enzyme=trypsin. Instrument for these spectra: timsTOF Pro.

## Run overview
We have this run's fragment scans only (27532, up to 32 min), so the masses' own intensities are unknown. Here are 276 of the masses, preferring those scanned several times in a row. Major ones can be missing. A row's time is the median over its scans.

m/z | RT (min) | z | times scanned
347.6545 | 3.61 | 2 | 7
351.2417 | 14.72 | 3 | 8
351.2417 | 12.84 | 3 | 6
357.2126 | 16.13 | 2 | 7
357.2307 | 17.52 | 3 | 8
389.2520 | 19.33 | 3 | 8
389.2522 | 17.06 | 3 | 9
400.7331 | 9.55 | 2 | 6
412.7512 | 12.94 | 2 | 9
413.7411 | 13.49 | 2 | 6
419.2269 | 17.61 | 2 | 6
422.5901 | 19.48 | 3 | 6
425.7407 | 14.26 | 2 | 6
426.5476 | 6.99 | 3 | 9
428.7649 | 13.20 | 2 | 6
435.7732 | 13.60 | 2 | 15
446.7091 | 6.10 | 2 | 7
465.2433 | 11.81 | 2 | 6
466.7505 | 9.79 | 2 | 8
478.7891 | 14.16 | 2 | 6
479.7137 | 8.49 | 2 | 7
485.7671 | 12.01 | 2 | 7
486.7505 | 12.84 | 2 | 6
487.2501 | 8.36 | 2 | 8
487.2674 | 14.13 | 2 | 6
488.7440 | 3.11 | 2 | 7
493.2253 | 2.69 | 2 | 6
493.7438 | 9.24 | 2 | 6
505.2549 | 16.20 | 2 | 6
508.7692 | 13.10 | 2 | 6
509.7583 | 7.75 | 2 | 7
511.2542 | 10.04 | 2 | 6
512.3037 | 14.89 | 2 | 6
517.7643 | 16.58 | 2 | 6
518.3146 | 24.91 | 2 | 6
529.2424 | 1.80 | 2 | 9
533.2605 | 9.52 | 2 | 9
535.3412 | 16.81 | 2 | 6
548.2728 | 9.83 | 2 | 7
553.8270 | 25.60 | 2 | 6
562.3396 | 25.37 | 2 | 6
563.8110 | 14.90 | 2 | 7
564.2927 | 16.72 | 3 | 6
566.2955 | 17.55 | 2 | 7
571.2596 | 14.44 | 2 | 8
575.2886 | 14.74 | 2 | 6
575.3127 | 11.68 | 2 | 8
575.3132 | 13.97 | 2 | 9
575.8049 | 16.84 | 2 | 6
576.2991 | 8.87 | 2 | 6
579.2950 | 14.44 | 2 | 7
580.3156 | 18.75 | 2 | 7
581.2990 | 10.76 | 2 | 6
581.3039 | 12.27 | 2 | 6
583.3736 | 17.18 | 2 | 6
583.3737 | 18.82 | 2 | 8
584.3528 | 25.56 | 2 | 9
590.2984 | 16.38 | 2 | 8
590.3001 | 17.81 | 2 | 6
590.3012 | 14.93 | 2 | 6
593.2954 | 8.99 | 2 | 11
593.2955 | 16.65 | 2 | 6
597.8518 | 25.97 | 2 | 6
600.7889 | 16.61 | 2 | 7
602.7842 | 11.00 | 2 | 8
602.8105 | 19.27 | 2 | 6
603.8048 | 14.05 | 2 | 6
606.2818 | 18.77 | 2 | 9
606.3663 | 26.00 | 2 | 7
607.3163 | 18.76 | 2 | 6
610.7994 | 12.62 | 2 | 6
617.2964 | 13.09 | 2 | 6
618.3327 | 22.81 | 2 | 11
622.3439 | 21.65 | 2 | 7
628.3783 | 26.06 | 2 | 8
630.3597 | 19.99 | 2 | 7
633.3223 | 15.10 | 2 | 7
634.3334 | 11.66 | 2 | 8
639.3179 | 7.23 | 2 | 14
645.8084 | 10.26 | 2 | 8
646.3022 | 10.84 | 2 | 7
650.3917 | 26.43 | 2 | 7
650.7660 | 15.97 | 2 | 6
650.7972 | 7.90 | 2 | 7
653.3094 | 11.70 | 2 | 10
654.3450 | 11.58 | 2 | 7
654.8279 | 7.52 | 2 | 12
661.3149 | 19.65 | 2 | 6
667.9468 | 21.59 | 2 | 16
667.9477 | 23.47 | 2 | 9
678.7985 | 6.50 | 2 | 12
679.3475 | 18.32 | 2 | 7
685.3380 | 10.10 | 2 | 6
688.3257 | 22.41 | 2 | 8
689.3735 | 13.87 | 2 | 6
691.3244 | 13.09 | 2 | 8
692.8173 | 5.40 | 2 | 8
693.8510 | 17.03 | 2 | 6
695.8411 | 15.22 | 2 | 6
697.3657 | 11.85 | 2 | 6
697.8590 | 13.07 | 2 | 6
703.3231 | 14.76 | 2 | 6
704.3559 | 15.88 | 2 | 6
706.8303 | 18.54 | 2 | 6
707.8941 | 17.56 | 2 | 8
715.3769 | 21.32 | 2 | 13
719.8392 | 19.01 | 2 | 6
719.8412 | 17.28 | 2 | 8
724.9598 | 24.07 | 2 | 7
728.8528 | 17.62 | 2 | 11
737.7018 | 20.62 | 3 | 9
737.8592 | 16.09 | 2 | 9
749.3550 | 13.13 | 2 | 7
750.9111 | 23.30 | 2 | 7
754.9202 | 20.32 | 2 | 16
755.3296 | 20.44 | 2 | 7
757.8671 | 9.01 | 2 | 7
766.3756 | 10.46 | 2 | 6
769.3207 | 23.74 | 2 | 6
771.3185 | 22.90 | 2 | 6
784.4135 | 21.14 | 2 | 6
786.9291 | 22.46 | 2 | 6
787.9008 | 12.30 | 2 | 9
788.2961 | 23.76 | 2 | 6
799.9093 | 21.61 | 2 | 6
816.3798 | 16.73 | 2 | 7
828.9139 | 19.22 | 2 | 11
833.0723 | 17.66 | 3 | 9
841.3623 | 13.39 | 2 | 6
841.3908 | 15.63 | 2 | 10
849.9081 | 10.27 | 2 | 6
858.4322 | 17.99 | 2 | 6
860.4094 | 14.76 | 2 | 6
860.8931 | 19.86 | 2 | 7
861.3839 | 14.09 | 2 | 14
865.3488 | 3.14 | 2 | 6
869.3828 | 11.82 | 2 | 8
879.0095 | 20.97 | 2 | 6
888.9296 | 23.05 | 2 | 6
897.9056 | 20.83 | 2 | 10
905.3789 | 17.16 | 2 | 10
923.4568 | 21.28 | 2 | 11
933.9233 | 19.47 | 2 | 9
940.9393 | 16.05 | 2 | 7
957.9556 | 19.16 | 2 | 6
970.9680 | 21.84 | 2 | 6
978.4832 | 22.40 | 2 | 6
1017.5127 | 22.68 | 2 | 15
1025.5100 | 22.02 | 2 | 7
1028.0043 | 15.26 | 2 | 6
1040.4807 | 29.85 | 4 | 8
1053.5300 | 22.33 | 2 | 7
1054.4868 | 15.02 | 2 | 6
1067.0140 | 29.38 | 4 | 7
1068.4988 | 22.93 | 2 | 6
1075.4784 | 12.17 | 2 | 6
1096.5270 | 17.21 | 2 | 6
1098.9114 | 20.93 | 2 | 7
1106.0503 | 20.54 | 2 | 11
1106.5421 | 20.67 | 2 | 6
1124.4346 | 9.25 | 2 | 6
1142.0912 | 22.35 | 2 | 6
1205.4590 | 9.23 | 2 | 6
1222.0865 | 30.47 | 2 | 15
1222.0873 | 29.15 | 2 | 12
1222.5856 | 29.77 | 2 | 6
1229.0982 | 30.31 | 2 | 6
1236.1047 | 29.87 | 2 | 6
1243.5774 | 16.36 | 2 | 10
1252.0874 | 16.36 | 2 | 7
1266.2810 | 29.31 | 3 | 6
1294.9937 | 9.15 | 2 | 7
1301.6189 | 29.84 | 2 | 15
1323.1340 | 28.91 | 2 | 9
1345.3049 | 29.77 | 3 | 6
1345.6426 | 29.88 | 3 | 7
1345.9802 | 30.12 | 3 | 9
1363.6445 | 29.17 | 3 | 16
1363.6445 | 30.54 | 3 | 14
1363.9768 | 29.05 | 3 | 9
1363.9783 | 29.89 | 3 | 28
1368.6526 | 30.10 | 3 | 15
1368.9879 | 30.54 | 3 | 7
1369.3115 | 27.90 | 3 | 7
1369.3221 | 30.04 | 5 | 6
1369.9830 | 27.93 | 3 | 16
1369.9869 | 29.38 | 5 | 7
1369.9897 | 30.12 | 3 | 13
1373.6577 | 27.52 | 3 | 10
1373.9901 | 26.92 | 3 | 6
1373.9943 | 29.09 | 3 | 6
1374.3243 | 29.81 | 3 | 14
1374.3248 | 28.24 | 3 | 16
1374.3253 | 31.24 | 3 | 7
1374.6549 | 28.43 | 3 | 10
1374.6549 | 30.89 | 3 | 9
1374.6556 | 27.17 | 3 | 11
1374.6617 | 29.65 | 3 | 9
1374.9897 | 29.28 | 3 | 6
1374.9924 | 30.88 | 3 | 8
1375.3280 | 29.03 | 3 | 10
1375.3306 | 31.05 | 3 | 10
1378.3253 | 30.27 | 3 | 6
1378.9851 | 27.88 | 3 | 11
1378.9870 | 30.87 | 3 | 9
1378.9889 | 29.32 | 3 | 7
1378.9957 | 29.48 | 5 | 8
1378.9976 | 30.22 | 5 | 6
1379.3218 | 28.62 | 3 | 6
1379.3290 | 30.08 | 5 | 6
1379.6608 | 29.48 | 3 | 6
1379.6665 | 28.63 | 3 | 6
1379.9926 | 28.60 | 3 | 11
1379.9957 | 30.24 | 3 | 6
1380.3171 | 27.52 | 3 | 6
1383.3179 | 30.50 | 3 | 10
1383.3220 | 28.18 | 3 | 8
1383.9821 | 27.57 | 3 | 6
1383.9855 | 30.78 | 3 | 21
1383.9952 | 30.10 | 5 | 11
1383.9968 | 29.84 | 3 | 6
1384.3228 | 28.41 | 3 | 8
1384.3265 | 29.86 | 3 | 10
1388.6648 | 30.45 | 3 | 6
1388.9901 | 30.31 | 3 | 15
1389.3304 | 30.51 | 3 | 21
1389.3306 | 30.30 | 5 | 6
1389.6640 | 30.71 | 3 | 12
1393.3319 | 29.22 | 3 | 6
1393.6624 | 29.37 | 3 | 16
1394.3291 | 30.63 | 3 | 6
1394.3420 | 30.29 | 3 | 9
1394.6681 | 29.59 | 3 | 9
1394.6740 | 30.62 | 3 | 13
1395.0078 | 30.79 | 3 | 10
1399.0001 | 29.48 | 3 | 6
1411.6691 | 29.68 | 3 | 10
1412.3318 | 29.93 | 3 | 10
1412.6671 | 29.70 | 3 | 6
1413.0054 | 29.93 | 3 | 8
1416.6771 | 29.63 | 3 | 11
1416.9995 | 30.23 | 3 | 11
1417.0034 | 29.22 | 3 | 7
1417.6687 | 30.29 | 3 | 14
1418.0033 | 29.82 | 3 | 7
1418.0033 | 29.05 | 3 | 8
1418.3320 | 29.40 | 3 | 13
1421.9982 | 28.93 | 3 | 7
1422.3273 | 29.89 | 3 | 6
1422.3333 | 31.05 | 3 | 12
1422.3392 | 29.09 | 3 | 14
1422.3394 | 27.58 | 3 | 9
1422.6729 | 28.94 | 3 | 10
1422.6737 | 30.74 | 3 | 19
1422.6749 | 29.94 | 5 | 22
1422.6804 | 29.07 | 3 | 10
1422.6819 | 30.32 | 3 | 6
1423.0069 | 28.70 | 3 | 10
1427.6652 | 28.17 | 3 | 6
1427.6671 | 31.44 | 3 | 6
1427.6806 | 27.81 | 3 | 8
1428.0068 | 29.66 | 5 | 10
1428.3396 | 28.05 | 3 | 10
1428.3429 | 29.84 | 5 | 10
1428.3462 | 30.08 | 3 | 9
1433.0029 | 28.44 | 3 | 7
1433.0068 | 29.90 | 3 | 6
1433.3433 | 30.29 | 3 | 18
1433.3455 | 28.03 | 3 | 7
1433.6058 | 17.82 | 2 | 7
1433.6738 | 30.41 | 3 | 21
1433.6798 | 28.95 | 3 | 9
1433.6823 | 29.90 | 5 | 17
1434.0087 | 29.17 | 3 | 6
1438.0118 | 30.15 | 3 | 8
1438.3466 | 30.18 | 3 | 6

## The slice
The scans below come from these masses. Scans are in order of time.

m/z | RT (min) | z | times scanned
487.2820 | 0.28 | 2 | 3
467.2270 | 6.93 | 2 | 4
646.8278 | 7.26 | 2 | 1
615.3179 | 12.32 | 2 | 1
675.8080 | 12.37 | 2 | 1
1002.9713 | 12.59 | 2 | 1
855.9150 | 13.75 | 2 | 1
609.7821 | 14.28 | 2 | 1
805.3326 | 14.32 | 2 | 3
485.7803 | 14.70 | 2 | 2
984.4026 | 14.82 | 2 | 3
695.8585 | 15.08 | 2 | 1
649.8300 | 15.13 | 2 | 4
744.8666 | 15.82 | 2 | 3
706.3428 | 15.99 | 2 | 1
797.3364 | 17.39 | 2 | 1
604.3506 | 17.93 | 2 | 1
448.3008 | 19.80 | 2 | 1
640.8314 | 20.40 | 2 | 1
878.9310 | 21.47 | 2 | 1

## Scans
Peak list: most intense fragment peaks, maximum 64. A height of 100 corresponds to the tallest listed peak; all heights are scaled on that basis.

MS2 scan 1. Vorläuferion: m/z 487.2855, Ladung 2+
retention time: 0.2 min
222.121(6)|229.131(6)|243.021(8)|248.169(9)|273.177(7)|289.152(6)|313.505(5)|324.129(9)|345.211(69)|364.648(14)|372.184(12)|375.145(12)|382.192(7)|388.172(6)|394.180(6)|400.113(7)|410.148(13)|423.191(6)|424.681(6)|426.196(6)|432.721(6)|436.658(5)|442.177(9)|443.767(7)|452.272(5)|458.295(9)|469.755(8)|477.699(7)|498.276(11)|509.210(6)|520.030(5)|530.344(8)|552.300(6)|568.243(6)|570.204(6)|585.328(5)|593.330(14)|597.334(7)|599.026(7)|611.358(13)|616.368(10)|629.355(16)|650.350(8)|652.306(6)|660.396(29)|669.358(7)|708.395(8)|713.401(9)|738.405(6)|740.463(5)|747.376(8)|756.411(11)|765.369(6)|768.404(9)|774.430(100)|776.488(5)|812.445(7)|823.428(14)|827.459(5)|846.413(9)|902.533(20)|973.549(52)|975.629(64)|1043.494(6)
Peak labels: 345.211 = y3+ +PTK, 458.295 = y4+ +I, 660.396 = y6+ +TT, 774.430 = y7+ +N, 902.533 = y8+ +K, 629.355 = b6+, 827.459 = b8+ +PT, 756.411 = y7-H2O+, 708.395 = b7-H2O+
Peptide candidates:
1) AKNTTIPTK [99%]

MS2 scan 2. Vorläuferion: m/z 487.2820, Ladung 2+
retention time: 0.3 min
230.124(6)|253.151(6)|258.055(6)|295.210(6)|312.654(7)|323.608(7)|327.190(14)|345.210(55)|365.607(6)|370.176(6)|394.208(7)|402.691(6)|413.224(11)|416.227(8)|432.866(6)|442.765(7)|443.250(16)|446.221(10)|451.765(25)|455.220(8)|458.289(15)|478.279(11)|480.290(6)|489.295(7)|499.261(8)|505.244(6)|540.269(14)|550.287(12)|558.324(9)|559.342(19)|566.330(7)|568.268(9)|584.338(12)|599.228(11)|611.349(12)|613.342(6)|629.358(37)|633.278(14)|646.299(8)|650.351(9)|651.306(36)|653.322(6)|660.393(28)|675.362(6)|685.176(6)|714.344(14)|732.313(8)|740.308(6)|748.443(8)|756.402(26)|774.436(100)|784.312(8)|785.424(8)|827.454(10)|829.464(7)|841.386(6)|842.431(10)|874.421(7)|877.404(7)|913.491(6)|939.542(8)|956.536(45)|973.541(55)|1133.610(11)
The same precursor as scan 1 and at about the same time. Recurring here: that scan's b6+, b8+, y3+, y4+, y6+ and y7+.
Peak labels: 345.210 = y3+ +PTK, 458.289 = y4+ +I, 559.342 = y5+ +T, 660.393 = y6+ +T, 774.436 = y7+ +N, 451.765 = y8++ +K, 629.358 = b6+, 827.454 = b8+ +PT, 442.765 = y8-H2O++, 443.250 = y8-NH3++, 611.349 = b6-H2O+, 478.279 = precursor-H2O++
Peptide candidates:
1) AKNTTIPTK [99%]

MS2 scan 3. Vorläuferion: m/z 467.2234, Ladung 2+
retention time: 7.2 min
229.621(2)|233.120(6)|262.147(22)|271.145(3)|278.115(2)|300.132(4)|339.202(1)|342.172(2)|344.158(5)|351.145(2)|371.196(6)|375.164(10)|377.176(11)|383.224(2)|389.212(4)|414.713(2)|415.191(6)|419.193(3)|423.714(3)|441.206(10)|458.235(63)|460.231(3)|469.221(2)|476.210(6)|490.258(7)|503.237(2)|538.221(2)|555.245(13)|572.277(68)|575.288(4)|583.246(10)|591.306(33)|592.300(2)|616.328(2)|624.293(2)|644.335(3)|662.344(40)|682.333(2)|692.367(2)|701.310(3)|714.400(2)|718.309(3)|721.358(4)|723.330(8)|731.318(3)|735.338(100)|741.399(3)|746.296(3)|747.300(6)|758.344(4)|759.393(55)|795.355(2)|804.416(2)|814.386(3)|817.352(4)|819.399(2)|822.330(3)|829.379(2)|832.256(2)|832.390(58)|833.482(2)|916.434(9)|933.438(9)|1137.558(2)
Peak labels: 458.235 = y4+, 229.621 = y4++, 572.277 = y5+ +N, 735.338 = y6+ +Y, 832.390 = y7+ +P, 476.210 = b4+, 441.206 = y4-NH3+, 555.245 = y5-NH3+, 718.309 = y6-NH3+, 814.386 = y7-H2O+, 344.158 = b3-H2O+, 933.438 = precursor+, 278.115 = internal YN, 375.164 = internal PYN
Peptide candidates:
1) TPYNPGER [80%]
2) something unlisted [20%]

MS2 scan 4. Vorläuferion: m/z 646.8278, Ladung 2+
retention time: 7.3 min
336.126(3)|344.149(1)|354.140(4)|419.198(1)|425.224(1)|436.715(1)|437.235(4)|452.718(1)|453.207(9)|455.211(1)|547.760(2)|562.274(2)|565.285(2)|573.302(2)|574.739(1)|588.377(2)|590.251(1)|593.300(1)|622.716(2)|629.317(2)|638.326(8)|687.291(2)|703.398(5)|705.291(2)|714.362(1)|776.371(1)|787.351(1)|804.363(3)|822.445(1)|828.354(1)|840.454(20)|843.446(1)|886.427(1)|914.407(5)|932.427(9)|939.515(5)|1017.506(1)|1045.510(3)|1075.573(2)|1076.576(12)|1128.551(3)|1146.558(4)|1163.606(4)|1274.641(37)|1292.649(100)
Peak labels: 588.377 = y5+, 703.398 = y6+ +D, 840.454 = y7+ +H, 939.515 = y8+ +V, 1076.576 = y9+ +H, 1163.606 = y10+ +S, 354.140 = b3+ +ESH, 453.207 = b4+ +V, 705.291 = b6+ +HD, 804.363 = b7+ +V, 932.427 = b8+ +Q, 1045.510 = b9+ +I, 1146.558 = b10+ +T, 822.445 = y7-H2O+, 573.302 = y10-H2O++, 336.126 = b3-H2O+, 687.291 = b6-H2O+, 344.149 = b6-H2O++, 914.407 = b8-H2O+, 1128.551 = b10-H2O+, 776.371 = a7+, 1017.506 = a9+, 638.326 = precursor-NH3++, 1292.649 = precursor+
Peptide candidates:
1) ESHVHDVQITK [99%]

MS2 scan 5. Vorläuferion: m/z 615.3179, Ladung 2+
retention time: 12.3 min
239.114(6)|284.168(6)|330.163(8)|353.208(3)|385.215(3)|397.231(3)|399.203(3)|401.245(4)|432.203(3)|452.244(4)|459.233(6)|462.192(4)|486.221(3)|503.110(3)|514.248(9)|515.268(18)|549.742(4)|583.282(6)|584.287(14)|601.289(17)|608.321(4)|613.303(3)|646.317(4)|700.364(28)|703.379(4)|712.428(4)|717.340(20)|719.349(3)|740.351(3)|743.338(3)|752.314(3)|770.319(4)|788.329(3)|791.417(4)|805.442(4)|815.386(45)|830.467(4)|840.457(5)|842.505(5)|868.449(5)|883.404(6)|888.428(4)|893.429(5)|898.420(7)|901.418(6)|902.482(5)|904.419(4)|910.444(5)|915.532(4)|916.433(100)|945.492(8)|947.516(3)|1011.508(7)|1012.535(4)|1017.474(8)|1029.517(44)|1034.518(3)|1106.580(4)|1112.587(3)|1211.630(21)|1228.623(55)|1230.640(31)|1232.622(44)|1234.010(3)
Peak labels: 284.168 = y2+ +HK, 385.215 = y3+ +T, 601.289 = y5+ +SE, 700.364 = y6+ +V, 815.386 = y7+ +D, 916.433 = y8+ +T, 1029.517 = y9+ +I, 515.268 = y9++, 583.282 = y5-H2O+, 898.420 = y8-H2O+, 1011.508 = y9-H2O+, 239.114 = internal TH, 330.163 = internal ITD
Peptide candidates:
1) SLITDVSETHK [99%]

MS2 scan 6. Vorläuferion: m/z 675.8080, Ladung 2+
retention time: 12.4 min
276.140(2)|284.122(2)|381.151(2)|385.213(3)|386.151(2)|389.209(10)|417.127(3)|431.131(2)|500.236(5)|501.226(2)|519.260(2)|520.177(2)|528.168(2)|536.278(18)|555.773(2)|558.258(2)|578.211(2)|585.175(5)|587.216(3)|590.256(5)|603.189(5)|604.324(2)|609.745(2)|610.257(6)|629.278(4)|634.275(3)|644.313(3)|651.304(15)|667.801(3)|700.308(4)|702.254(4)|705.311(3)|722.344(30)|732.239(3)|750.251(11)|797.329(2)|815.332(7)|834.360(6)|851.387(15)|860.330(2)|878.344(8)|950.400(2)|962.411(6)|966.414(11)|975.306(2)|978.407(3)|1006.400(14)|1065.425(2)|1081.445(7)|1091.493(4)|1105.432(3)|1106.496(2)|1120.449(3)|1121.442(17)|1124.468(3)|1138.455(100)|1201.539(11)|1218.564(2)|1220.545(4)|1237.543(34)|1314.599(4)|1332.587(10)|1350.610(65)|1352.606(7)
Peak labels: 389.209 = y3+ +KQN, 536.278 = y4+ +F, 651.304 = y5+ +D, 722.344 = y6+ +A, 851.387 = y7+ +E, 966.414 = y8+ +D, 1081.445 = y9+ +D, 1138.455 = y10+ +G, 1237.543 = y11+ +V, 385.213 = b4+, 500.236 = b5+ +D, 629.278 = b6+ +E, 700.308 = b7+ +A, 815.332 = b8+ +D, 962.411 = b9+ +F, 1218.564 = b11+ +KQ, 519.260 = y4-NH3+, 634.275 = y5-NH3+, 705.311 = y6-NH3+, 834.360 = y7-NH3+, 1120.449 = y10-H2O+, 1121.442 = y10-NH3+, 610.257 = y11-H2O++, 797.329 = b8-H2O+, 1201.539 = b11-NH3+, 1350.610 = precursor+, 417.127 = internal GDDE
Peptide candidates:
1) IVGDDEADFKQN [99%]

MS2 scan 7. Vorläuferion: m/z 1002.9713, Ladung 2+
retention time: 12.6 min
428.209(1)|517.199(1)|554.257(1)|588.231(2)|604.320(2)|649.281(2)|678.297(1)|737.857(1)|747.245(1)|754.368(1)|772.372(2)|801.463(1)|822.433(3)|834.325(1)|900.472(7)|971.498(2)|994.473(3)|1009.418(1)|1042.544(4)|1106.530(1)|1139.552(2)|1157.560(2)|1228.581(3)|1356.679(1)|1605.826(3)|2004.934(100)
Peak labels: 604.320 = y5+, 900.472 = y8+ +PAQ, 971.498 = y9+ +A, 1042.544 = y10+ +A, 1157.560 = y11+ +D, 1356.679 = y14+ +GAA, 649.281 = b6+, 1139.552 = y11-H2O+, 994.473 = precursor-NH3++, 2004.934 = precursor+
Peptide candidates:
1) IFDSADGAADAAPAQAEEKK [90%]

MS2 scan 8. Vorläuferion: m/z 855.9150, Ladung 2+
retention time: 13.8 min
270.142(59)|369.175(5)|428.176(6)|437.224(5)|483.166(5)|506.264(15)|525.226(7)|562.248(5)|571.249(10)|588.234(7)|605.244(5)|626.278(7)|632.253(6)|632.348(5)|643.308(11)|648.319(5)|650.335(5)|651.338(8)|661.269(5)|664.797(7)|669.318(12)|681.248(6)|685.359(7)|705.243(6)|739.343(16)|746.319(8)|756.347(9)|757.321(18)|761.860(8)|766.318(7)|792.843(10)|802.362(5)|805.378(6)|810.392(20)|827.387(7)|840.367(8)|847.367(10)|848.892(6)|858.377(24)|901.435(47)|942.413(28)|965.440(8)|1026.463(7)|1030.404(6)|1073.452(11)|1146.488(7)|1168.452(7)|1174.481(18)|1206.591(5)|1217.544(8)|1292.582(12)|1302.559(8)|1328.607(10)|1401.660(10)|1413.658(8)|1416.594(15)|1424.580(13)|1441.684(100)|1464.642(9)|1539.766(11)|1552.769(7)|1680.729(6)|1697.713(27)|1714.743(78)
Peak labels: 270.142 = y3+ +PPG, 810.392 = y8+, 1026.463 = y10+ +SE, 685.359 = b6+, 901.435 = b8+ +SE, 1328.607 = b12+, 664.797 = b12++, 1441.684 = b13+ +I, 428.176 = internal PDSQ
Peptide candidates:
1) RDVNTVSEPDSQIPPG [55%]
2) something unlisted [45%]

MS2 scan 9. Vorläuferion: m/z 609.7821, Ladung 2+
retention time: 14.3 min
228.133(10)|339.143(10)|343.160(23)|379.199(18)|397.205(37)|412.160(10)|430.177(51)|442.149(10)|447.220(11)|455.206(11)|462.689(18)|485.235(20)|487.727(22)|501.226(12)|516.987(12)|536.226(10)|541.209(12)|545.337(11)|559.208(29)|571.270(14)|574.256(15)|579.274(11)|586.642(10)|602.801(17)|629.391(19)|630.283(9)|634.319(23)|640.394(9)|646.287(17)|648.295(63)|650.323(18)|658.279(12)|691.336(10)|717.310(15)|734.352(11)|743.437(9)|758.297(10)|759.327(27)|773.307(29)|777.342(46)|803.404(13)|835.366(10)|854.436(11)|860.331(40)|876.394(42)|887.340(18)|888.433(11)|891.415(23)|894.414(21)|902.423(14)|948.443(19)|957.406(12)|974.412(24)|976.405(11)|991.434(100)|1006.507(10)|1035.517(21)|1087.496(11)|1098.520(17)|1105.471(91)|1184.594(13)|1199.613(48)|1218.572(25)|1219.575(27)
Peak labels: 485.235 = y4+, 648.295 = y5+ +Y, 777.342 = y6+ +E, 991.434 = y8+ +DV, 1105.471 = y9+ +N, 228.133 = b2+ +LN, 343.160 = b3+ +D, 571.270 = b5+ +VE, 630.283 = y5-H2O+, 759.327 = y6-H2O+, 717.310 = b6-NH3+
Peptide candidates:
1) LNDVEYHESI [99%]

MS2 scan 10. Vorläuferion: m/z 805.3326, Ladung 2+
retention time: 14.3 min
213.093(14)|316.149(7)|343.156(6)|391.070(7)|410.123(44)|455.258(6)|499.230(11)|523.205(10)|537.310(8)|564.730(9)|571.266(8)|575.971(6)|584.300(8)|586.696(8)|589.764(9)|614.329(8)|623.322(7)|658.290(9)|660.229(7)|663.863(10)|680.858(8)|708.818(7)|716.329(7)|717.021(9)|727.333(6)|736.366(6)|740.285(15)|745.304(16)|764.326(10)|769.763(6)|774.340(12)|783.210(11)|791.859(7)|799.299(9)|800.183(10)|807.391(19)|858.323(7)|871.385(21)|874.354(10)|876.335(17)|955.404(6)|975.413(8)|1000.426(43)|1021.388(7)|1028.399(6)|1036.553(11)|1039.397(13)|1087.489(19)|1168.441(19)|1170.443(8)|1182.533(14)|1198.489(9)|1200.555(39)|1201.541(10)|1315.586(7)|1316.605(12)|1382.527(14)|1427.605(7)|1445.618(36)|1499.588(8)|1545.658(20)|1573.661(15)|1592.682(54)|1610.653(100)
Against scan 9, this peptide measures about 391.10 Da heavier. Shared peaks include scan 9's b3+ and b5+. Shifted by that mass: scan 9's y4+ to 876.335 (y7+ here), y5+ to 1039.397 (y8+ here), y6+ to 1168.441 (y9+ here), y8+ to 1382.527 (y11+ here).
Peak labels: 410.123 = y3+ +DEM(+15.99), 523.205 = y4+ +I, 876.335 = y7+ +HES, 1039.397 = y8+ +Y, 1168.441 = y9+ +E, 1382.527 = y11+ +DV, 343.156 = b3+ +LND, 571.266 = b5+ +VE, 871.385 = b7+ +YH, 1000.426 = b8+ +E, 1087.489 = b9+ +S, 1200.555 = b10+ +I, 1315.586 = b11+ +D, 658.290 = b11++, 858.323 = y7-H2O+, 1021.388 = y8-H2O+, 740.285 = y12-NH3++, 716.329 = b6-H2O+, 1182.533 = b10-H2O+, 1427.605 = b12-NH3+, 316.149 = internal SID
Peptide candidates:
1) LNDVEYHESIDEM(+15.99) [99%]

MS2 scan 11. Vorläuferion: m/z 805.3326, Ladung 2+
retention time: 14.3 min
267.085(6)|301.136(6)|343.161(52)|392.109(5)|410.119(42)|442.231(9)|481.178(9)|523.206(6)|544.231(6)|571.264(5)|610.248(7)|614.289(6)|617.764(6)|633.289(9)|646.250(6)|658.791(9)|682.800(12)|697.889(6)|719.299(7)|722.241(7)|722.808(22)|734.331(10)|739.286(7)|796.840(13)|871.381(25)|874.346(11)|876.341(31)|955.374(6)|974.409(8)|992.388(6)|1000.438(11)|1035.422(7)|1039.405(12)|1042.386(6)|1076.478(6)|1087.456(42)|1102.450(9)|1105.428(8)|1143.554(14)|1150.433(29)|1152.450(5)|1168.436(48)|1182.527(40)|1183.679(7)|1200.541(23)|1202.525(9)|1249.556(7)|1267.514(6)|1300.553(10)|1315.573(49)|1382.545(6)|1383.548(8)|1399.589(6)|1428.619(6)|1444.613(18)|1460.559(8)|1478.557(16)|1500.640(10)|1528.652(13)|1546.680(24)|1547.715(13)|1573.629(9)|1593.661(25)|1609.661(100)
Same precursor as scan 10 and at about the same time. Shared peaks include scan 10's b10+, b11+, y3+, y4+, y7+, y8+, y9+ and y11+.
Peak labels: 410.119 = y3+ +DEM(+15.99), 523.206 = y4+ +I, 610.248 = y5+ +S, 739.286 = y6+ +E, 876.341 = y7+ +H, 1039.405 = y8+ +Y, 1168.436 = y9+ +E, 1267.514 = y10+ +V, 1382.545 = y11+ +D, 343.161 = b3+ +LND, 442.231 = b4+ +V, 571.264 = b5+ +E, 734.331 = b6+ +Y, 871.381 = b7+ +H, 1000.438 = b8+ +E, 1087.456 = b9+ +S, 544.231 = b9++, 1200.541 = b10+ +I, 1315.573 = b11+ +D, 1444.613 = b12+ +E, 722.808 = b12++, 392.109 = y3-H2O+, 1150.433 = y9-H2O+, 1478.557 = y12-H2O+, 1182.527 = b10-H2O+, 796.840 = precursor-NH3++, 1609.661 = precursor+, 1383.548 = y11+ isotope
Peptide candidates:
1) LNDVEYHESIDEM(+15.99) [99%]

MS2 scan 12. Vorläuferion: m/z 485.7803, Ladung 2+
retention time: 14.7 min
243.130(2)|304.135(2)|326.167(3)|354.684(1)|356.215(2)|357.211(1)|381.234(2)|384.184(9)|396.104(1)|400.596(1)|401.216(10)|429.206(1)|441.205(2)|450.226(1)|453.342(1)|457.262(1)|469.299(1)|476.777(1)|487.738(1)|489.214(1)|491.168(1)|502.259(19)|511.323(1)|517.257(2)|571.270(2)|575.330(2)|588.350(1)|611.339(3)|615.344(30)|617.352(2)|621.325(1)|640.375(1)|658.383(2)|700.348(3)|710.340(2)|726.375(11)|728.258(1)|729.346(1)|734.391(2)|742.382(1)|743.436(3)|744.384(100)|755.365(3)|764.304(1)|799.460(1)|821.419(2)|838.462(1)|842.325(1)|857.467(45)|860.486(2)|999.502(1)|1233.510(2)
Peak labels: 401.216 = y3+ +PER, 502.259 = y4+ +T, 615.344 = y5+ +I, 744.384 = y6+ +E, 857.467 = y7+ +L, 356.215 = b3+ +ILE, 469.299 = b4+ +I, 384.184 = y3-NH3+, 726.375 = y6-H2O+, 476.777 = precursor-H2O++, 243.130 = internal LE, 457.262 = internal LEIT
Peptide candidates:
1) ILEITPER [99%]

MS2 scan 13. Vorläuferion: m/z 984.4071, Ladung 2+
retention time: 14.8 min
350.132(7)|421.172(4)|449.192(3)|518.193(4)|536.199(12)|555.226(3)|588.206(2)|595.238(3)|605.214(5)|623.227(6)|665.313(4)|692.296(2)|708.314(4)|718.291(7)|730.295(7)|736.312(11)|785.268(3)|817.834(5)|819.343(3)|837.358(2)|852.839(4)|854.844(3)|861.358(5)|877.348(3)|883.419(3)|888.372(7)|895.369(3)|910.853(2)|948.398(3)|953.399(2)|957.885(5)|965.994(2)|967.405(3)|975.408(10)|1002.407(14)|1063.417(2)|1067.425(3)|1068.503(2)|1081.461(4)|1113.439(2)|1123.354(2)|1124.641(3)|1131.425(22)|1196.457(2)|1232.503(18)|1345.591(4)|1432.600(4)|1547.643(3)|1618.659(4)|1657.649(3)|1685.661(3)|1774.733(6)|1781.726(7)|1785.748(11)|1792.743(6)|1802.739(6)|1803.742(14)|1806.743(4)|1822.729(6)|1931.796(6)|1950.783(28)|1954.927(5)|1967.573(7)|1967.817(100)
Peak labels: 449.192 = y4+, 730.295 = y7+ +HGS, 888.372 = y9+ +GT, 1002.407 = y10+ +N, 1232.503 = y12+ +TE, 1345.591 = y13+ +L, 1547.643 = y15+ +DS, 1618.659 = y16+ +A, 1781.726 = y17+ +Y, 350.132 = b3+ +ADY, 421.172 = b4+ +A, 536.199 = b5+ +D, 623.227 = b6+ +S, 736.312 = b7+ +L, 837.358 = b8+ +T, 1432.600 = b14+, 817.834 = b16++ +SD, 861.358 = b17++ +S, 1113.439 = y11-H2O+, 518.193 = b5-H2O+, 605.214 = b6-H2O+, 718.291 = b7-H2O+, 819.343 = b8-H2O+, 948.398 = b9-H2O+, 1063.417 = b10-NH3+, 852.839 = b17-NH3++, 1802.739 = b18-H2O+, 1803.742 = b18-NH3+, 595.238 = a6+, 975.408 = precursor-H2O++, 1967.817 = precursor+
Peptide candidates:
1) ADYADSLTENGTHGSDSVE [99%]

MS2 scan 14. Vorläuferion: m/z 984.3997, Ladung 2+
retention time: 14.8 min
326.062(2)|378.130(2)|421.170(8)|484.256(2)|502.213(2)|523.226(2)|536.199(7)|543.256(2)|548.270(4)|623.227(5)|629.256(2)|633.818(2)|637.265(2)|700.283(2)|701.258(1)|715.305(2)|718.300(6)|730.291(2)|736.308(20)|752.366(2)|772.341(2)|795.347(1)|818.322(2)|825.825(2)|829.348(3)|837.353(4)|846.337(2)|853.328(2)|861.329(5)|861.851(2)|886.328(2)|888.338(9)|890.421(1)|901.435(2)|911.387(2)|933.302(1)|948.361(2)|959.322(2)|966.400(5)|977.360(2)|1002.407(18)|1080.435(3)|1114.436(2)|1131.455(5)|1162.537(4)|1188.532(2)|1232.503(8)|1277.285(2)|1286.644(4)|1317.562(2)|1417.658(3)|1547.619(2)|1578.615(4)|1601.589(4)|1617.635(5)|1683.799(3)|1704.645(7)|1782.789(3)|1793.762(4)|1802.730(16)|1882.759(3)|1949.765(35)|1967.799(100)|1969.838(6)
Same precursor as scan 13 and at about the same time. The peaks in common include that scan's b5+, b6+, b7+, b8+, y7+, y10+, y12+ and y15+.
Peak labels: 730.291 = y7+, 1002.407 = y10+ +NGT, 1131.455 = y11+ +E, 1232.503 = y12+ +T, 1547.619 = y15+ +DSL, 421.170 = b4+, 536.199 = b5+ +D, 623.227 = b6+ +S, 736.308 = b7+ +L, 837.353 = b8+ +T, 966.400 = b9+ +E, 1080.435 = b10+ +N, 861.329 = b17++, 1114.436 = y11-NH3+, 718.300 = b7-H2O+, 1617.635 = b16-NH3+, 1704.645 = b17-NH3+, 1802.730 = b18-H2O+, 1967.799 = precursor+
Peptide candidates:
1) ADYADSLTENGTHGSDSVE [90%]

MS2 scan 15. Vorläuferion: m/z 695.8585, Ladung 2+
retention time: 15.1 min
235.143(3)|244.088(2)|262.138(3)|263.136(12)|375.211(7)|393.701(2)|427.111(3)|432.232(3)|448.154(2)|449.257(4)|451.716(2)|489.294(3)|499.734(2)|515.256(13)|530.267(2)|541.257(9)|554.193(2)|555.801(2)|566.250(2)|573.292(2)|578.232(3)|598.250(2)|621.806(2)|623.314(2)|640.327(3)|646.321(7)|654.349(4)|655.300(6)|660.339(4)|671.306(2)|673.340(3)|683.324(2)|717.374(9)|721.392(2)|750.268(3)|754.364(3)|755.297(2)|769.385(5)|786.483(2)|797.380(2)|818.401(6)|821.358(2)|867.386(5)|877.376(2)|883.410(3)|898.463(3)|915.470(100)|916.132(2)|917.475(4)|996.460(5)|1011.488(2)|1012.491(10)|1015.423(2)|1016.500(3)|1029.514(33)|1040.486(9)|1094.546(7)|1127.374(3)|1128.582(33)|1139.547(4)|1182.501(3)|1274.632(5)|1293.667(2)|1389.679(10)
Peak labels: 262.138 = y2+ +DK, 717.374 = y6+, 915.470 = y8+ +PT, 1029.514 = y9+ +N, 515.256 = y9++, 1128.582 = y10+ +V, 646.321 = y11++ +Y, 263.136 = b2+ +VY, 573.292 = b5+ +VNP, 1016.500 = b9+, 1011.488 = y9-H2O+, 1012.491 = y9-NH3+, 1274.632 = y11-NH3+, 235.143 = a2+, 541.257 = internal PTNEV
Peptide candidates:
1) VYVNPTNEVIDK [99%]

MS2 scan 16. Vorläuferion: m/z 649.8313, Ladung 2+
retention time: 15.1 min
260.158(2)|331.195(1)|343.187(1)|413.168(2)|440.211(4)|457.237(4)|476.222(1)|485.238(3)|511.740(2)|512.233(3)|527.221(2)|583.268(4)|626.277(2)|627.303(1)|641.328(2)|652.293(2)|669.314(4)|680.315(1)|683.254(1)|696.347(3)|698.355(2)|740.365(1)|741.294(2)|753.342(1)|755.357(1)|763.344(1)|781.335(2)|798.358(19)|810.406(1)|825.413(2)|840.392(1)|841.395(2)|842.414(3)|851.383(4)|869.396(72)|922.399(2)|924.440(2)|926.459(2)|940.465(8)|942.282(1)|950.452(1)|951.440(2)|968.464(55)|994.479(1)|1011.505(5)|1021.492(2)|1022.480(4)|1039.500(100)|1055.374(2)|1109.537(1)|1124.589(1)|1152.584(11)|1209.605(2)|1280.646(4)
Peak labels: 260.158 = y3+ +IGA, 331.195 = y4+ +A, 842.414 = y9+, 457.237 = b4+, 669.314 = b6+ +PD, 798.358 = b7+ +E, 869.396 = b8+ +A, 968.464 = b9+ +V, 1039.500 = b10+ +A, 1152.584 = b11+ +I, 1209.605 = b12+ +G, 440.211 = b4-NH3+, 652.293 = b6-NH3+, 781.335 = b7-NH3+, 851.383 = b8-H2O+, 950.452 = b9-H2O+, 951.440 = b9-NH3+, 476.222 = b9-NH3++, 1021.492 = b10-H2O+, 1022.480 = b10-NH3+, 511.740 = b10-NH3++, 841.395 = a8+, 940.465 = a9+, 1011.505 = a10+, 1124.589 = a11+, 512.233 = internal PDEAV, 583.268 = internal PDEAVA
Peptide candidates:
1) KDVNPDEAVAIGA [99%]

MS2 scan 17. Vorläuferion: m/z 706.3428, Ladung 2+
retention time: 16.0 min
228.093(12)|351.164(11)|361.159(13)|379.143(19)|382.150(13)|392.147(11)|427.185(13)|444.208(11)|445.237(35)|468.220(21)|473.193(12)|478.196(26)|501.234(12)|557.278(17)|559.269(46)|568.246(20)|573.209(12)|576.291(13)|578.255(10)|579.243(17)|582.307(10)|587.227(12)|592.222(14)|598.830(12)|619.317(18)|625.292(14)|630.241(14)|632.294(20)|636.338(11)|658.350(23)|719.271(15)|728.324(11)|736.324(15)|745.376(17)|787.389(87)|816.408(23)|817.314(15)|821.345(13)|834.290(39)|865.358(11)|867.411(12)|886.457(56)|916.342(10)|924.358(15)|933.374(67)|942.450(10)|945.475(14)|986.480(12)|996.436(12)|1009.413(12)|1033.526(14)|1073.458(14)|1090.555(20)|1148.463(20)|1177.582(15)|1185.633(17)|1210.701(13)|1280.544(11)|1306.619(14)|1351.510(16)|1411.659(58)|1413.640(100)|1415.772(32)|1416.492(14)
Peak labels: 445.237 = y4+, 658.350 = y6+ +VN, 787.389 = y7+ +E, 886.457 = y8+ +V, 1033.526 = y9+ +F, 1090.555 = y10+ +G, 1177.582 = y11+ +S, 625.292 = b6+, 736.324 = b7-H2O+
Peptide candidates:
1) FSSGFVEVNPNSK [99%]

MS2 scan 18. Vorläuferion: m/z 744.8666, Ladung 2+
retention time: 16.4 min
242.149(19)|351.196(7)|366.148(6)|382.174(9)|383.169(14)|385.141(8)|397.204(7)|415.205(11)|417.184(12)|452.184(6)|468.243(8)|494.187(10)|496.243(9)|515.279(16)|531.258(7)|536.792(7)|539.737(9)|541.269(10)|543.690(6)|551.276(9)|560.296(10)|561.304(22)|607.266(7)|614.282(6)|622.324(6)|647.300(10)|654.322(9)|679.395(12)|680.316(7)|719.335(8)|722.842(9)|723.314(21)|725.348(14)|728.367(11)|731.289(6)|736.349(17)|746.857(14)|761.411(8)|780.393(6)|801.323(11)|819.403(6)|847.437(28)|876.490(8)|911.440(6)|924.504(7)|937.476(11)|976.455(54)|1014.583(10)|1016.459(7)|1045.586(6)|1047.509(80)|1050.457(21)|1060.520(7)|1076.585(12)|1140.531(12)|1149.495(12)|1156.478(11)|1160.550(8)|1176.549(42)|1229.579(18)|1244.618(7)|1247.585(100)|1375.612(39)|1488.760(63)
Peak labels: 560.296 = y5+, 847.437 = y7+ +TW, 976.455 = y8+ +E, 1047.509 = y9+ +A, 1176.549 = y10+ +E, 1247.585 = y11+ +A, 242.149 = b2+ +LQ, 728.367 = y6-H2O+, 1229.579 = y11-H2O+, 496.243 = b5-NH3+, 725.348 = b7-H2O+, 736.349 = precursor-NH3++
Peptide candidates:
1) LQAEAETWQDAVK [99%]

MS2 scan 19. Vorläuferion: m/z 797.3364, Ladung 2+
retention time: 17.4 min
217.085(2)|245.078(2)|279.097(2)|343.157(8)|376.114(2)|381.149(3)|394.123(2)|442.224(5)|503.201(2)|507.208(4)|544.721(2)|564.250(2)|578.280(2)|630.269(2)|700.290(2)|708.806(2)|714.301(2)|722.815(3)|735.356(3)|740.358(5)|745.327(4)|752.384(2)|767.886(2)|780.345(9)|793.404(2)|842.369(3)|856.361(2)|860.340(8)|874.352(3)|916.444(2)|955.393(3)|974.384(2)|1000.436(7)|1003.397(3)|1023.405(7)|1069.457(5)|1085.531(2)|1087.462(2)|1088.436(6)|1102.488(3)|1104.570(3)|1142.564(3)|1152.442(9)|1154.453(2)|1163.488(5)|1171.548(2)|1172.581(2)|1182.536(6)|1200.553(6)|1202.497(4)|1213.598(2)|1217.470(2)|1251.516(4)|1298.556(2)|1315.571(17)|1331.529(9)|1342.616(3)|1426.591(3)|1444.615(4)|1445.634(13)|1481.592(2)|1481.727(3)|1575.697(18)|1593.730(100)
Relative to scan 10, the neutral mass is about 15.99 Da lighter. The peaks in common include scan 10's b3+, b8+, b10+ and b11+. Shifted by that mass: scan 10's y3+ to 394.123, y4+ to 507.208, y7+ to 860.340, y8+ to 1023.405, y9+ to 1152.442.
Peak labels: 279.097 = y2+ +EM, 394.123 = y3+ +D, 507.208 = y4+ +I, 860.340 = y7+ +HES, 1023.405 = y8+ +Y, 1152.442 = y9+ +E, 1251.516 = y10+ +V, 343.157 = b3+ +LND, 442.224 = b4+ +V, 1000.436 = b8+, 1087.462 = b9+ +S, 1200.553 = b10+ +I, 1315.571 = b11+ +D, 1444.615 = b12+ +E, 722.815 = b12++, 376.114 = y3-H2O+, 503.201 = y8-H2O++, 1069.457 = b9-H2O+, 1182.536 = b10-H2O+, 1298.556 = b11-NH3+, 1426.591 = b12-H2O+, 714.301 = b12-NH3++
Peptide candidates:
1) LNDVEYHESIDEM [99%]

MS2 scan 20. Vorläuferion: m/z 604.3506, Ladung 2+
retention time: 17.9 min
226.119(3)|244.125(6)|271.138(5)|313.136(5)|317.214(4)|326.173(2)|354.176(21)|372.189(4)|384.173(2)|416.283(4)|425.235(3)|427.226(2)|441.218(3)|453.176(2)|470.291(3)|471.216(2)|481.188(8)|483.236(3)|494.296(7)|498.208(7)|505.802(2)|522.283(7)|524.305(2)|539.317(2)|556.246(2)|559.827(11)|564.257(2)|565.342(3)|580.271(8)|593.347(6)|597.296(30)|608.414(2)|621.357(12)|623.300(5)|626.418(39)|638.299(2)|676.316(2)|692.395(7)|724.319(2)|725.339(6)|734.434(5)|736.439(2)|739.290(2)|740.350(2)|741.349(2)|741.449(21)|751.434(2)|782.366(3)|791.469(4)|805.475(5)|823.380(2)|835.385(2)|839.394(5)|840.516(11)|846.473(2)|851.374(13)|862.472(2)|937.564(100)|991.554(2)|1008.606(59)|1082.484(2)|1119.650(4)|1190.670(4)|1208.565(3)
Peak labels: 317.214 = y3+ +LGK, 416.283 = y4+ +V, 626.418 = y6+ +PI, 741.449 = y7+ +D, 840.516 = y8+ +V, 937.564 = y9+ +P, 1008.606 = y10+ +A, 271.138 = b3+ +AQA, 1119.650 = y11-NH3+, 559.827 = y11-H2O++, 425.235 = internal VDPI, 621.357 = internal PVDPIV
Peptide candidates:
1) AQAPVDPIVLGK [99%]

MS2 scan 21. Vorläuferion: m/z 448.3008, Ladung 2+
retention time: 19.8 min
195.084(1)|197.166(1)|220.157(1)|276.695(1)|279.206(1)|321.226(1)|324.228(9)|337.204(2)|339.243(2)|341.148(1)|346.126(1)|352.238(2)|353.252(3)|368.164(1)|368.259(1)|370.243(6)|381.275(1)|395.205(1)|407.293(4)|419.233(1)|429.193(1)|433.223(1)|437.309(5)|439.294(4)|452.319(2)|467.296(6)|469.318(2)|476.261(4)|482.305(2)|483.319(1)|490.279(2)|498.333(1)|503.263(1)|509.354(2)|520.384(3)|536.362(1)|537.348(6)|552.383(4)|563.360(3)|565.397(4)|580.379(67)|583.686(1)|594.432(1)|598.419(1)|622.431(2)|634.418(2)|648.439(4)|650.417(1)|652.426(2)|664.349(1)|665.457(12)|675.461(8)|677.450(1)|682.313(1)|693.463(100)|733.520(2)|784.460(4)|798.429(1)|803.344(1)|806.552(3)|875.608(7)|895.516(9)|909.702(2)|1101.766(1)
Peak labels: 467.296 = b5+, 580.379 = b6+ +L, 693.463 = b7+ +I, 806.552 = b8+ +I, 563.360 = b6-NH3+, 675.461 = b7-H2O+, 552.383 = a6+, 439.294 = precursor-H2O++, 324.228 = internal PLL, 437.309 = internal PLLI
Peptide candidates:
1) AGKPLLIIA [75%]
2) something unlisted [25%]

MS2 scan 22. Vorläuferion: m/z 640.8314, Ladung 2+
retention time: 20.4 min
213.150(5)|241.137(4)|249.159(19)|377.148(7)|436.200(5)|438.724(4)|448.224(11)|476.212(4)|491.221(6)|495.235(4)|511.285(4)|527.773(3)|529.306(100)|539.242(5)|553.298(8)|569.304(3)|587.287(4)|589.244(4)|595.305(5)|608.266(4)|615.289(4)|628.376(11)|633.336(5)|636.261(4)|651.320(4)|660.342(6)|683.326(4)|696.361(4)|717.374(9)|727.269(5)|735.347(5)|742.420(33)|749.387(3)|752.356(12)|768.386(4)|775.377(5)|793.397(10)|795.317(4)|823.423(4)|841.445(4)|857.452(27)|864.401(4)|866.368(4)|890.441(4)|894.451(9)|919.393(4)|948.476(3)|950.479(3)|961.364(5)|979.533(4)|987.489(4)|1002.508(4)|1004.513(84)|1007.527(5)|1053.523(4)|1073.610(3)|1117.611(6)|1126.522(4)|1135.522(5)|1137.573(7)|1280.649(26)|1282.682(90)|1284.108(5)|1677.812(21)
Peak labels: 529.306 = y5+, 628.376 = y6+ +V, 742.420 = y7+ +N, 857.452 = y8+ +D, 1004.513 = y9+ +F, 1117.611 = y10+ +L, 539.242 = b4+, 752.356 = b6+ +NV, 948.476 = b8+ +PV, 636.261 = b5-NH3+, 735.347 = b6-NH3+, 987.489 = b9-H2O+, 249.159 = a2+, 476.212 = internal FDNV
Peptide candidates:
1) YLFDNVPVGTR [99%]

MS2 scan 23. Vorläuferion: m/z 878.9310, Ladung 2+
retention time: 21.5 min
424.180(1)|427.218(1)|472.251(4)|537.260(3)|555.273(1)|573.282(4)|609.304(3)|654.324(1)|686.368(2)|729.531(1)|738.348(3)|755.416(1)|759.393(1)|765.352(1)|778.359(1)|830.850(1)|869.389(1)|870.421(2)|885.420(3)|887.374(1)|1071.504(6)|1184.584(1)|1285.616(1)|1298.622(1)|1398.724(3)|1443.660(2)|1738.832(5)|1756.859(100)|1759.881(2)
Peak labels: 472.251 = y4+, 609.304 = y5+ +H, 738.348 = y6+ +E, 885.420 = y7+ +F, 1071.504 = y8+ +W, 1184.584 = y9+ +L, 1398.724 = y11+ +TL, 573.282 = b6+, 686.368 = b7+ +L, 1285.616 = b11+, 555.273 = b6-H2O+, 870.421 = precursor-NH3++, 1756.859 = precursor+
Peptide candidates:
1) EGATTLLWFEHPAER [99%]

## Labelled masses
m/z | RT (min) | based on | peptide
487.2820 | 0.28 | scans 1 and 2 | AKNTTIPTK
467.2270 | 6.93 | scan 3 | TPYNPGER (uncertain)
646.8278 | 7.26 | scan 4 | ESHVHDVQITK
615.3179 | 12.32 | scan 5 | SLITDVSETHK
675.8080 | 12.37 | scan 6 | IVGDDEADFKQN
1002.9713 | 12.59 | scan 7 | IFDSADGAADAAPAQAEEKK
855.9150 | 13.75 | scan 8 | RDVNTVSEPDSQIPPG (uncertain)
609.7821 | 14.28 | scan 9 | LNDVEYHESI
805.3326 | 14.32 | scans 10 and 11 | LNDVEYHESIDEM(+15.99)
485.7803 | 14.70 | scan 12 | ILEITPER
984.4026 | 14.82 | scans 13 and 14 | ADYADSLTENGTHGSDSVE
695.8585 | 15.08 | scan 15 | VYVNPTNEVIDK
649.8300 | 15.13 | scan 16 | KDVNPDEAVAIGA
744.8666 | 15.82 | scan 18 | LQAEAETWQDAVK
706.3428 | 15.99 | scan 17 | FSSGFVEVNPNSK
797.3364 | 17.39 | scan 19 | LNDVEYHESIDEM
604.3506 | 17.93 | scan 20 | AQAPVDPIVLGK
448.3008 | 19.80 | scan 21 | AGKPLLIIA (uncertain)
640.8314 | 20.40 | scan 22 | YLFDNVPVGTR
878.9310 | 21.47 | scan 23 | EGATTLLWFEHPAER